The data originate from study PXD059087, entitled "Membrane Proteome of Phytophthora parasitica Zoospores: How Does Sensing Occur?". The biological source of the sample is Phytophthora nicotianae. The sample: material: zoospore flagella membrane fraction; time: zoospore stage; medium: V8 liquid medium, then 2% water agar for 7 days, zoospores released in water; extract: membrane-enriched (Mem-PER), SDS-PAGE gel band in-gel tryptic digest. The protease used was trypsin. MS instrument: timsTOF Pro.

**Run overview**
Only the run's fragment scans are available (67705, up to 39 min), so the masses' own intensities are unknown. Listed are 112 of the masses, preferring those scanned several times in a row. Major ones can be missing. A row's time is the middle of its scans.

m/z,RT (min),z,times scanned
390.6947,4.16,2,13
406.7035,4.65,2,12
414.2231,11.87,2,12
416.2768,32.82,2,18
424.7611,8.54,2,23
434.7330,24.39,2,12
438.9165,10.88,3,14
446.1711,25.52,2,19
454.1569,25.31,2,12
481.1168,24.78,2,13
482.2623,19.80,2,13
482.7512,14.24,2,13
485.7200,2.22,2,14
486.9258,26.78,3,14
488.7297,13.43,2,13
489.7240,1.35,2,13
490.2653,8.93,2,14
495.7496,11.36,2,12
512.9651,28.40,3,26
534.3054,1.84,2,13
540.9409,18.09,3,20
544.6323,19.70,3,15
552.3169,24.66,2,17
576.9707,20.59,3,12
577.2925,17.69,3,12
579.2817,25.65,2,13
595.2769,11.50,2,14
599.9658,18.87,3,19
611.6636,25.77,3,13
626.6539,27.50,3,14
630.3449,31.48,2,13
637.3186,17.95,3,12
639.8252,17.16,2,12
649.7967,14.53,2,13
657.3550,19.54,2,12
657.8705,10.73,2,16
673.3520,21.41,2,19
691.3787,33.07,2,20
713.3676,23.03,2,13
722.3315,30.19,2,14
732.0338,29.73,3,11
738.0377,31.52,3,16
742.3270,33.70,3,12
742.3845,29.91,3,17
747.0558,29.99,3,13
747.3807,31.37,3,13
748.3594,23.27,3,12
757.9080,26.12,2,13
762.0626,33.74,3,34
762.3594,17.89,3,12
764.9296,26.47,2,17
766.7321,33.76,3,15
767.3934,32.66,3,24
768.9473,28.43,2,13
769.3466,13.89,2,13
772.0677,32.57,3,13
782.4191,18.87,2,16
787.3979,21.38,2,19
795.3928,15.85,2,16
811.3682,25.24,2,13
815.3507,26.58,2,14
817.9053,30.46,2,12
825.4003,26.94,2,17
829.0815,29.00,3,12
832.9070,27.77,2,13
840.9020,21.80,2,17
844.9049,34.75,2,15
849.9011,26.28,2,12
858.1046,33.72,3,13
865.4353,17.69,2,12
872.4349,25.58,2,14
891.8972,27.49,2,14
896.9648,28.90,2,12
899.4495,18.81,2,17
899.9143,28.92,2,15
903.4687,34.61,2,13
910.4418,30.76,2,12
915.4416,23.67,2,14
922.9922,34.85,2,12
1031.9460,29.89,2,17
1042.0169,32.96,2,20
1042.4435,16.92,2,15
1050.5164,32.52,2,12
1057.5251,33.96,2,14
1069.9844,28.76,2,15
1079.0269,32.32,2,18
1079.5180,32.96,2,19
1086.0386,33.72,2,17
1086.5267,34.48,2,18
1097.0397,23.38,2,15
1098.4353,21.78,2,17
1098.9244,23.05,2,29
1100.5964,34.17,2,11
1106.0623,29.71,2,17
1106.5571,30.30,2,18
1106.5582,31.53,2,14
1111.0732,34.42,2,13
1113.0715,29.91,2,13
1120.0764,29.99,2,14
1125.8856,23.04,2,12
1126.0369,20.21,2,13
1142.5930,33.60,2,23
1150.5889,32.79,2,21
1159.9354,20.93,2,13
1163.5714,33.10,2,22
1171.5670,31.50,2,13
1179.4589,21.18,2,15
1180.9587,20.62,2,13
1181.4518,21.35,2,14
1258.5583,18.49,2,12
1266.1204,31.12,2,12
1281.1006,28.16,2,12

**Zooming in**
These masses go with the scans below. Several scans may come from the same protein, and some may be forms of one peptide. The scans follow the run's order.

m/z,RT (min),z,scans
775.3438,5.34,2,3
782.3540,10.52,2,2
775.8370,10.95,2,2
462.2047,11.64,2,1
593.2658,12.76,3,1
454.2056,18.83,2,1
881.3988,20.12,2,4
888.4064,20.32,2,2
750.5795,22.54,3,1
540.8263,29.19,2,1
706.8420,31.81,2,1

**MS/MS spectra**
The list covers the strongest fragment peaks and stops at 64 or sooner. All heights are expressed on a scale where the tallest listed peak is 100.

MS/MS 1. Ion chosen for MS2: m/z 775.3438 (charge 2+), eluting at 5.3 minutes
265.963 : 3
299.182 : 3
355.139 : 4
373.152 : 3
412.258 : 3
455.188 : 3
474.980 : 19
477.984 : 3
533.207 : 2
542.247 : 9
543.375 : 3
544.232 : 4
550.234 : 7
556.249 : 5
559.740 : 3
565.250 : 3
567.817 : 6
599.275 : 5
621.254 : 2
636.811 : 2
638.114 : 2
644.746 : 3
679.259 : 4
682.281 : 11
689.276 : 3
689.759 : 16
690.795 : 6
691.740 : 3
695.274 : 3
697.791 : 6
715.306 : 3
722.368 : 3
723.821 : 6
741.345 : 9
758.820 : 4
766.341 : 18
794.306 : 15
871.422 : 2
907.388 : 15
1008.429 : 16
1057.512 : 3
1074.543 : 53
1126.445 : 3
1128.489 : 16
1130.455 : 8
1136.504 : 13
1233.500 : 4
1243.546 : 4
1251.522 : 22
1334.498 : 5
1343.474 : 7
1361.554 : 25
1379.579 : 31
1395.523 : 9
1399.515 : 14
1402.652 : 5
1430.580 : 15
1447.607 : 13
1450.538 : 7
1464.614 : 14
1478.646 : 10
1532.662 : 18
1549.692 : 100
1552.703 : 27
Fragment matches: 550.234 (y4); 679.259 (y5); 794.306 (y6); 907.388 (y7); 1008.429 (y8); 1136.504 (y9); 1251.522 (y10); 1379.579 (y11); 1478.646 (y12); 542.247 (b5); 871.422 (b8); 1243.546 (b11); 533.207 (y4-NH3); 559.740 (y9-H2O++); 1233.500 (y10-H2O); 1361.554 (y11-H2O); 766.341 (p-H2O++); 1549.692 (p)
Best candidate: AVQDQTLDENEC(cam)K
Est. probability: 0.99
Source protein: Succinate dehydrogenase [ubiquinone] flavoprotein subunit, mitochondrial (L917_00156, W2M498)

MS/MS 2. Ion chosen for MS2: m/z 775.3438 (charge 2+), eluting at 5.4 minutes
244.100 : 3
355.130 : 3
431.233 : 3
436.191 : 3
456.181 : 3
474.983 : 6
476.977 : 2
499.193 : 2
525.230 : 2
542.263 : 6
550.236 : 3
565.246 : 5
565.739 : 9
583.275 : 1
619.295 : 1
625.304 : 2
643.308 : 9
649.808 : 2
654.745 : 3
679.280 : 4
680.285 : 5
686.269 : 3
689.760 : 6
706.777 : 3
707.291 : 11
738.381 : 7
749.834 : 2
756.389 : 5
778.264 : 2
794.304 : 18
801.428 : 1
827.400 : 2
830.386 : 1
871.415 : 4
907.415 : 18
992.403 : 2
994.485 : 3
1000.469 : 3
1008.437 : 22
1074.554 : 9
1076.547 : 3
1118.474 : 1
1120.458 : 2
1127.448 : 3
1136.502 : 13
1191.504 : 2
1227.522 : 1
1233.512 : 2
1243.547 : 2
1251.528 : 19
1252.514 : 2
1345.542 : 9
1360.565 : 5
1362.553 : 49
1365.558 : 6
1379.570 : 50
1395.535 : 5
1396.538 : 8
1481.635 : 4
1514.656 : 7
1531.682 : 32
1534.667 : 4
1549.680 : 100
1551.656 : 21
The same precursor as scan 1 and at about the same time. Shared peaks include that scan's b8, b11, y4, y6, y8, y9, y10 and y11.
Fragment matches: 436.191 (y3); 550.236 (y4); 679.280 (y5); 794.304 (y6); 1008.437 (y8); 1136.502 (y9); 1251.528 (y10); 1379.570 (y11); 542.263 (b5); 643.308 (b6); 756.389 (b7); 871.415 (b8); 1000.469 (b9); 1243.547 (b11); 1118.474 (y9-H2O); 1233.512 (y10-H2O); 1362.553 (y11-NH3); 525.230 (b5-NH3); 625.304 (b6-H2O); 738.381 (b7-H2O)
Best candidate: AVQDQTLDENEC(cam)K
Est. probability: 0.99
Source protein: Succinate dehydrogenase [ubiquinone] flavoprotein subunit, mitochondrial (L917_00156, W2M498)

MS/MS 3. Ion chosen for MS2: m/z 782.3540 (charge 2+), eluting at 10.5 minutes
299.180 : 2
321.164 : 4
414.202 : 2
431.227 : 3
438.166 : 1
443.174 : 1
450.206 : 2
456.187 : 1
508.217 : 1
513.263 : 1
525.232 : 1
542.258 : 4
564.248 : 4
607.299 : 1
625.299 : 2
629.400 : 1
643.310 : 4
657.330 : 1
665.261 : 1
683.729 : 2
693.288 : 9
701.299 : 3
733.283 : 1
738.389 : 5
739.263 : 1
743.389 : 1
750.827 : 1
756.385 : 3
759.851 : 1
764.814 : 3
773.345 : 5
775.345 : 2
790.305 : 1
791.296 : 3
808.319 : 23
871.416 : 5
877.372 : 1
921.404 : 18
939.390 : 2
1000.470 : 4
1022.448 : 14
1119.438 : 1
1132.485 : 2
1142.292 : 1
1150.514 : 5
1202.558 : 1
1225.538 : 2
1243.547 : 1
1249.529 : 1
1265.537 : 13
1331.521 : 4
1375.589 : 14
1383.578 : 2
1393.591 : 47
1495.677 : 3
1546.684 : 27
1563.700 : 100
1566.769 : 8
Relative to scan 1, this peptide measures about 14.02 Da heavier. Recurring here: scan 1's b5, b8 and b11. Shifted by that mass: scan 1's y4 to 564.248, y5 to 693.288, y6 to 808.319, y7 to 921.404, y8 to 1022.448.
Fragment matches: 321.164 (y2); 450.206 (y3); 564.248 (y4); 693.288 (y5); 808.319 (y6); 921.404 (y7); 1022.448 (y8); 1150.514 (y9); 1265.537 (y10); 1393.591 (y11); 414.202 (b4); 542.258 (b5); 643.310 (b6); 756.385 (b7); 871.416 (b8); 1000.470 (b9); 1243.547 (b11); 790.305 (y6-H2O); 791.296 (y6-NH3); 1132.485 (y9-H2O); 1375.589 (y11-H2O); 525.232 (b5-NH3); 625.299 (b6-H2O); 738.389 (b7-H2O); 1225.538 (b11-H2O); 773.345 (p-H2O++); 1563.700 (p)
Best candidate: AVQDQTLDENEC(pam)K
Est. probability: 0.75
Alternatives: anything else [0.25]
Source protein: Succinate dehydrogenase [ubiquinone] flavoprotein subunit, mitochondrial (L917_00156, W2M498), if the peptide is right

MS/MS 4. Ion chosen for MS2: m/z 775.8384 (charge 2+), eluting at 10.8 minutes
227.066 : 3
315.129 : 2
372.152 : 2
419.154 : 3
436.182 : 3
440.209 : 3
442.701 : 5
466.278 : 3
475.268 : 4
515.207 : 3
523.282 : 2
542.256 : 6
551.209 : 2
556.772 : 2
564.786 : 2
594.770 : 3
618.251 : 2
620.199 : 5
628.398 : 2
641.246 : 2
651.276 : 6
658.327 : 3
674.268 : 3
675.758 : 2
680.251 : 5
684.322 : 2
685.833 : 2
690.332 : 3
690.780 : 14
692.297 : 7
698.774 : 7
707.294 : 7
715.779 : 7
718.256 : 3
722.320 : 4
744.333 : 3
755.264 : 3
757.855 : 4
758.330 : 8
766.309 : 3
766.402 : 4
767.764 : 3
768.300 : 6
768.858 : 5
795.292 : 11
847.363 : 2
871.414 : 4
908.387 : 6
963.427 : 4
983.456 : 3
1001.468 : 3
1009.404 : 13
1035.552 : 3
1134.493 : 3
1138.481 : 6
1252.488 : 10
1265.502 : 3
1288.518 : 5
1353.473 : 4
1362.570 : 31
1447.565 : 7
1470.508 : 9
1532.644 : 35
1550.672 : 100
Relative to scan 1, the neutral mass is about 0.99 Da heavier. The peaks in common include that scan's b5 and b8. Shifted by that mass: scan 1's y5 to 680.251, y8 to 1009.404, y10 to 1252.488.
Fragment matches: 436.182 (y3); 551.209 (y4); 680.251 (y5); 1009.404 (y8); 1252.488 (y10); 690.780 (y11++); 542.256 (b5); 871.414 (b8); 419.154 (y3-NH3); 372.152 (int QDQ)
Best candidate: AVQDQTLDEN(deam)EC(cam)K
Est. probability: 0.90
Source protein: Succinate dehydrogenase [ubiquinone] flavoprotein subunit, mitochondrial (L917_00156, W2M498)

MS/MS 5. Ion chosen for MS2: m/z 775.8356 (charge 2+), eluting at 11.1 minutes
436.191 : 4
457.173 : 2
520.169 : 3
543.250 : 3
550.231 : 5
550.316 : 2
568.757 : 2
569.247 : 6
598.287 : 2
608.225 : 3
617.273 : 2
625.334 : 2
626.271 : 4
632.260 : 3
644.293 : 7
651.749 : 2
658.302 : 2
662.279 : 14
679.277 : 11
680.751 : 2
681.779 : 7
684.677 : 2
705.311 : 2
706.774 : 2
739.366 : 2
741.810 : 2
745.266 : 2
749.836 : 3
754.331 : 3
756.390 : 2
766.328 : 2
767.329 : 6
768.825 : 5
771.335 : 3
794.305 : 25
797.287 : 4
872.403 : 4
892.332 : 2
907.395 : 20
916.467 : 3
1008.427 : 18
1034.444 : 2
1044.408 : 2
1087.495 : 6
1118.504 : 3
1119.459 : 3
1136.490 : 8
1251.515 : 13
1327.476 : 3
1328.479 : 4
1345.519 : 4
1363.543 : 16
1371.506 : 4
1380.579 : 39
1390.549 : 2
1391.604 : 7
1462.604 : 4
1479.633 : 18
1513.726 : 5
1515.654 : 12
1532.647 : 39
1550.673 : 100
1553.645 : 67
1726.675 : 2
Relative to scan 1, this peptide measures about 0.98 Da heavier. The peaks in common include that scan's y4, y6, y7, y8, y9 and y10. Moved by the same mass: that scan's b8 to 872.403, y11 to 1380.579, y12 to 1479.633.
Fragment matches: 436.191 (y3); 550.231 (y4); 679.277 (y5); 794.305 (y6); 907.395 (y7); 1008.427 (y8); 1136.490 (y9); 568.757 (y9++); 1251.515 (y10); 626.271 (y10++); 1380.579 (y11); 1479.633 (y12); 543.250 (b5); 644.293 (b6); 872.403 (b8); 1118.504 (y9-H2O); 1119.459 (y9-NH3); 617.273 (y10-H2O++); 1363.543 (y11-NH3); 681.779 (y11-H2O++); 1462.604 (y12-NH3); 739.366 (b7-H2O); 767.329 (p-NH3++); 1550.673 (p)
Best candidate: AVQ(deam)DQTLDENEC(cam)K
Est. probability: 0.99
Source protein: Succinate dehydrogenase [ubiquinone] flavoprotein subunit, mitochondrial (L917_00156, W2M498)

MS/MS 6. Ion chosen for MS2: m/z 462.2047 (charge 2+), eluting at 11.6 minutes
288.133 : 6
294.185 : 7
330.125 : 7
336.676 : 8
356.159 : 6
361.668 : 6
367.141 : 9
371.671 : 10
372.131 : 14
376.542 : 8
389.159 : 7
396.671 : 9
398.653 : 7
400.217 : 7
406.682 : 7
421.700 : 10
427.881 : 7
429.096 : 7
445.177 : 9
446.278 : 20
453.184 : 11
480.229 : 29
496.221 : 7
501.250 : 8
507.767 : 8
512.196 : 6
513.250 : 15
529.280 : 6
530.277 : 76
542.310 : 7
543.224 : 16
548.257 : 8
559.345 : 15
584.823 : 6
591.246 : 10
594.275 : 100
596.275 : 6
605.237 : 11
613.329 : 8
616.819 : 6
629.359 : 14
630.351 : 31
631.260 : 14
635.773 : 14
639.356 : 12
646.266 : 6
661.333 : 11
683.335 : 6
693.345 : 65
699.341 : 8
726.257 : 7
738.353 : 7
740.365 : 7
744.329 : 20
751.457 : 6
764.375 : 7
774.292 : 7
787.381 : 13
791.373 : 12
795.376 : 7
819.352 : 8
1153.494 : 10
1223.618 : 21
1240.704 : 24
Fragment matches: 480.229 (y3); 594.275 (y4); 693.345 (y5); 330.125 (b3)
Best candidate: DDVNWM(ox)K
Est. probability: 0.80
Alternatives: anything else [0.20]
Source protein: Succinate dehydrogenase [ubiquinone] flavoprotein subunit, mitochondrial (L917_00156, W2M498), if the peptide is right

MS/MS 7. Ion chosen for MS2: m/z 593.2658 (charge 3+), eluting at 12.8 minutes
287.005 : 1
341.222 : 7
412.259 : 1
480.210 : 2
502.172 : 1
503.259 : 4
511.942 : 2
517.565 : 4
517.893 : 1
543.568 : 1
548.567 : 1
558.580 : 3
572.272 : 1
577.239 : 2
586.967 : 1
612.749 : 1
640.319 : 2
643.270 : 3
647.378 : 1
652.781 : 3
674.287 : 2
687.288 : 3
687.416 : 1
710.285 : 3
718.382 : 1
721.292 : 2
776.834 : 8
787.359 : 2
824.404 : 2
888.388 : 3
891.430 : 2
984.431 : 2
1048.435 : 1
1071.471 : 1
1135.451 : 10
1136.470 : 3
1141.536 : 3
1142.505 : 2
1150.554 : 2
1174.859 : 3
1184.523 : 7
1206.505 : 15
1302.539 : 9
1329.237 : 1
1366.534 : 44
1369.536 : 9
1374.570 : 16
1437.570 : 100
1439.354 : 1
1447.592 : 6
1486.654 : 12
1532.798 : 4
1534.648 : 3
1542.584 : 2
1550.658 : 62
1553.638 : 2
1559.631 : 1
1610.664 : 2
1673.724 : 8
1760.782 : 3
Fragment matches: 503.259 (y5); 640.319 (y6); 787.359 (y7); 1048.435 (y9); 1206.505 (y11); 1366.534 (y12); 1437.570 (y13); 1550.658 (y14); 341.222 (b3); 412.259 (b4); 824.404 (y8-CH4SO); 984.431 (y9-CH4SO); 1071.471 (y10-CH4SO); 1142.505 (y11-CH4SO); 1302.539 (y12-CH4SO); 710.285 (y13-H2O++); 1486.654 (y14-CH4SO)
Best candidate: NLLAC(cam)ASC(cam)TM(ox)HGAEAR
Est. probability: 0.99
Source protein: Succinate dehydrogenase [ubiquinone] flavoprotein subunit, mitochondrial (L917_00156, W2M498)

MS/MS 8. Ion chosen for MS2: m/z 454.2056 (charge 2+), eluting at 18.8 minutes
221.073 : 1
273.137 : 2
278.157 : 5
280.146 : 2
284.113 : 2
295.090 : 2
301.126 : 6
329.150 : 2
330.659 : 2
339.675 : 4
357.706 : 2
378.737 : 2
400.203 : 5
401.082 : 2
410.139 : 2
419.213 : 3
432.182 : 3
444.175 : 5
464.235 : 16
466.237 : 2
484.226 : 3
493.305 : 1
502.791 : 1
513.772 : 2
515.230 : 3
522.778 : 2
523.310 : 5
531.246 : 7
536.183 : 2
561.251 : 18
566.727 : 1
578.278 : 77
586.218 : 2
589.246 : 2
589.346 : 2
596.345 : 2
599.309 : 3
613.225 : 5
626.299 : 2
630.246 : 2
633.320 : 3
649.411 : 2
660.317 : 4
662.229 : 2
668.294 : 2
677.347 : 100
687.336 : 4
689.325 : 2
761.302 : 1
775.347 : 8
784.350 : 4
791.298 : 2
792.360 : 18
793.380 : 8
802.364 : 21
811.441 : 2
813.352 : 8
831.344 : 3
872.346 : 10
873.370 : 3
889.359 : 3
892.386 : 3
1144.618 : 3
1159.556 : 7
Fragment matches: 278.157 (y2); 464.235 (y3); 578.278 (y4); 677.347 (y5); 792.360 (y6); 444.175 (b4); 630.246 (b5); 761.302 (b6); 561.251 (y4-NH3); 660.317 (y5-NH3); 330.659 (y5-NH3++); 775.347 (y6-NH3); 613.225 (b5-NH3); 329.150 (int DVN); 400.203 (int VNW); 515.230 (int DVNW)
Best candidate: DDVNWMK
Est. probability: 0.99
Source protein: Succinate dehydrogenase [ubiquinone] flavoprotein subunit, mitochondrial (L917_00156, W2M498)

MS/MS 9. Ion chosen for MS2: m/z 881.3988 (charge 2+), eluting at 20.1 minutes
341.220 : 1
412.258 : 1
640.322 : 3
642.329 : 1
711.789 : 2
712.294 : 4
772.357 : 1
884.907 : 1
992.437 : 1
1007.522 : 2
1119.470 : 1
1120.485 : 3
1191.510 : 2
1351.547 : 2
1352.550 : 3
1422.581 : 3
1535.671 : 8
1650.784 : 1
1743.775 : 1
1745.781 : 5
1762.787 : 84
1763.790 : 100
Compared with scan 7, this peptide measures about 15.99 Da lighter. The peaks in common include that scan's b3, b4 and y6.
Fragment matches: 640.322 (y6); 1119.470 (y10); 341.220 (b3); 412.258 (b4)
Best candidate: NLLAC(cam)ASC(cam)TMHGAEAR
Est. probability: 0.90
Source protein: Succinate dehydrogenase [ubiquinone] flavoprotein subunit, mitochondrial (L917_00156, W2M498)

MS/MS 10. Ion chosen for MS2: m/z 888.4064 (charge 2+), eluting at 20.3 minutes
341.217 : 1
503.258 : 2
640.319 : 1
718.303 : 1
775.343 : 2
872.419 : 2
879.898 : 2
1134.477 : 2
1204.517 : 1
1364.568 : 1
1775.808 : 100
Fragment matches: 503.258 (y5); 640.319 (y6); 872.419 (y8); 1204.517 (y11); 1364.568 (y12); 718.303 (y13++); 341.217 (b3); 879.898 (p-NH3++); 1775.808 (p)
Best candidate: NLLAC(cam)ASC(pam)TMHGAEAR
Est. probability: 0.40
Alternatives: anything else [0.60]
Source protein: Succinate dehydrogenase [ubiquinone] flavoprotein subunit, mitochondrial (L917_00156, W2M498), if the peptide is right

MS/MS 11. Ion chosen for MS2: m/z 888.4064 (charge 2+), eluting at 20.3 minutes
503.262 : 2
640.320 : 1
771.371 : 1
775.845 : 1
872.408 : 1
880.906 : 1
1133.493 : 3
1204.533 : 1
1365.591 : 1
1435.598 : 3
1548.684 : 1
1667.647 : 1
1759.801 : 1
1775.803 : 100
Fragment matches: 503.262 (y5); 640.320 (y6); 771.371 (y7); 872.408 (y8); 1133.493 (y10); 1204.533 (y11); 1435.598 (y13); 1548.684 (y14); 1775.803 (p)
Best candidate: NLLAC(cam)ASC(pam)TMHGAEAR
Est. probability: 0.40
Alternatives: anything else [0.60]
Source protein: Succinate dehydrogenase [ubiquinone] flavoprotein subunit, mitochondrial (L917_00156, W2M498), if the peptide is right

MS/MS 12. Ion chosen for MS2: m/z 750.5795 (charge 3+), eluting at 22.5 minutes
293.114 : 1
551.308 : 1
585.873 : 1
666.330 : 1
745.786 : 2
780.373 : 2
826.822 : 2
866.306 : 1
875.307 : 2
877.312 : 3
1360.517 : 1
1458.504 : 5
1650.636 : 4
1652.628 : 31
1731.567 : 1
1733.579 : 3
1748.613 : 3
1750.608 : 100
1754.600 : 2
Fragment matches: nothing assigned
Best candidate: unassigned

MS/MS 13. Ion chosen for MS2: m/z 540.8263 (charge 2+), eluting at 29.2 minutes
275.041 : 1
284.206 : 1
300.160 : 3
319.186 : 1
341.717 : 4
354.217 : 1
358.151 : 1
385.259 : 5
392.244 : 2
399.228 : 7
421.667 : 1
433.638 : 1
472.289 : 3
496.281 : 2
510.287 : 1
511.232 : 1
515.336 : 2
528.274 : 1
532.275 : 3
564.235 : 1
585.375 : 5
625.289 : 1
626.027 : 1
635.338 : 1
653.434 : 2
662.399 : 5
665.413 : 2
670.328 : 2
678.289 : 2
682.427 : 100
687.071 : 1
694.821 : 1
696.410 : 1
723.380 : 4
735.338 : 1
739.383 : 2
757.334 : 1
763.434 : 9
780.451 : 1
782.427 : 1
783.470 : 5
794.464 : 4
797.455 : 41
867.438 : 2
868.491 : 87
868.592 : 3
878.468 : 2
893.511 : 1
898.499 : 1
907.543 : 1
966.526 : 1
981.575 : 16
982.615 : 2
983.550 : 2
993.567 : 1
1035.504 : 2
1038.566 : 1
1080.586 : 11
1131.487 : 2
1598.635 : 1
Fragment matches: 385.259 (y3); 472.289 (y4); 585.375 (y5); 682.427 (y6); 341.717 (y6++); 797.455 (y7); 868.491 (y8); 981.575 (y9); 399.228 (b4); 496.281 (b5)
Best candidate: VLADPLSPIR
Est. probability: 0.99
Source protein: Transportin-1 (AM587_10015295, A0A0W8C2P0)

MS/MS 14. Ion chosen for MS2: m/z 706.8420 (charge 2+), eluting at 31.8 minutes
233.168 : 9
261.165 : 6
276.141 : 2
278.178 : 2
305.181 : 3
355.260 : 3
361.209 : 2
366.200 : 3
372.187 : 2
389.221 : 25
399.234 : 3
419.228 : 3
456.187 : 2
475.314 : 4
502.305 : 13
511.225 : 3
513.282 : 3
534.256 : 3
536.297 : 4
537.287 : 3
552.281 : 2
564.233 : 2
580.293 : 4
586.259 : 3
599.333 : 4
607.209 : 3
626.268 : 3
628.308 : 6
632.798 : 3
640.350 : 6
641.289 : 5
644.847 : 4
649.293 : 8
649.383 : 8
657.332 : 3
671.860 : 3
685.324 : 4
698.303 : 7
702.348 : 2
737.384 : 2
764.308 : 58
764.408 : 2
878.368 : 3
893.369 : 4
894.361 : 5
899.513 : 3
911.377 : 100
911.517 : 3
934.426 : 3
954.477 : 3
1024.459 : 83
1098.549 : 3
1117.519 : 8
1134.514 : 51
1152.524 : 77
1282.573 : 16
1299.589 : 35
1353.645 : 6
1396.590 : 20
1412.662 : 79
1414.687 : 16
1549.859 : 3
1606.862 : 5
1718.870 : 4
Fragment matches: 305.181 (y3); 419.228 (y4); 534.256 (y5); 764.308 (y7); 911.377 (y8); 456.187 (y8++); 1024.459 (y9); 1152.524 (y10); 1299.589 (y11); 261.165 (b2); 389.221 (b3); 502.305 (b4); 649.383 (b5); 764.408 (b6); 893.369 (y8-H2O); 894.361 (y8-NH3); 1134.514 (y10-H2O); 1282.573 (y11-NH3); 641.289 (y11-H2O++); 233.168 (a2)
Best candidate: IFQLFDDDNTGK
Est. probability: 0.99
Source protein: Caltractin (AM587_10014197, W2K7S4)

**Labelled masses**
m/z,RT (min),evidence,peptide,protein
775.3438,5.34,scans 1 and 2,AVQDQTLDENEC(cam)K,"Succinate dehydrogenase [ubiquinone] flavoprotein subunit, mitochondrial (W2M498)"
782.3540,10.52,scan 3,AVQDQTLDENEC(pam)K (uncertain),"Succinate dehydrogenase [ubiquinone] flavoprotein subunit, mitochondrial (W2M498), if the peptide is right"
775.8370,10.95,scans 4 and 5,AVQ(deam)DQTLDENEC(cam)K,"Succinate dehydrogenase [ubiquinone] flavoprotein subunit, mitochondrial (W2M498)"
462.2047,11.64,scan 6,DDVNWM(ox)K (uncertain),"Succinate dehydrogenase [ubiquinone] flavoprotein subunit, mitochondrial (W2M498), if the peptide is right"
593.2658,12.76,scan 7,NLLAC(cam)ASC(cam)TM(ox)HGAEAR,"Succinate dehydrogenase [ubiquinone] flavoprotein subunit, mitochondrial (W2M498)"
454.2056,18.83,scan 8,DDVNWMK,"Succinate dehydrogenase [ubiquinone] flavoprotein subunit, mitochondrial (W2M498)"
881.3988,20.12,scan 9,NLLAC(cam)ASC(cam)TMHGAEAR,"Succinate dehydrogenase [ubiquinone] flavoprotein subunit, mitochondrial (W2M498)"
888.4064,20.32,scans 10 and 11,NLLAC(cam)ASC(pam)TMHGAEAR (only a guess),"Succinate dehydrogenase [ubiquinone] flavoprotein subunit, mitochondrial (W2M498), if the peptide is right"
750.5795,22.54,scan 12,unknown,-
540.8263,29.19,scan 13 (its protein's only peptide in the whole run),VLADPLSPIR,Transportin-1 (A0A0W8C2P0) (rests on one peptide)
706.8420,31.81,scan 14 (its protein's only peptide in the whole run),IFQLFDDDNTGK,Caltractin (W2K7S4) (rests on one peptide)

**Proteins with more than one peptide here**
- Scans 1, 2, 4, 5, 7, 8 and 9: 3 peptides of Succinate dehydrogenase [ubiquinone] flavoprotein subunit, mitochondrial (L917_00156, W2M498). These scans cover residues 569-584, 600-606 and 624-636 of its 645 residues. Scans 3, 6, 10 and 11 may belong here too.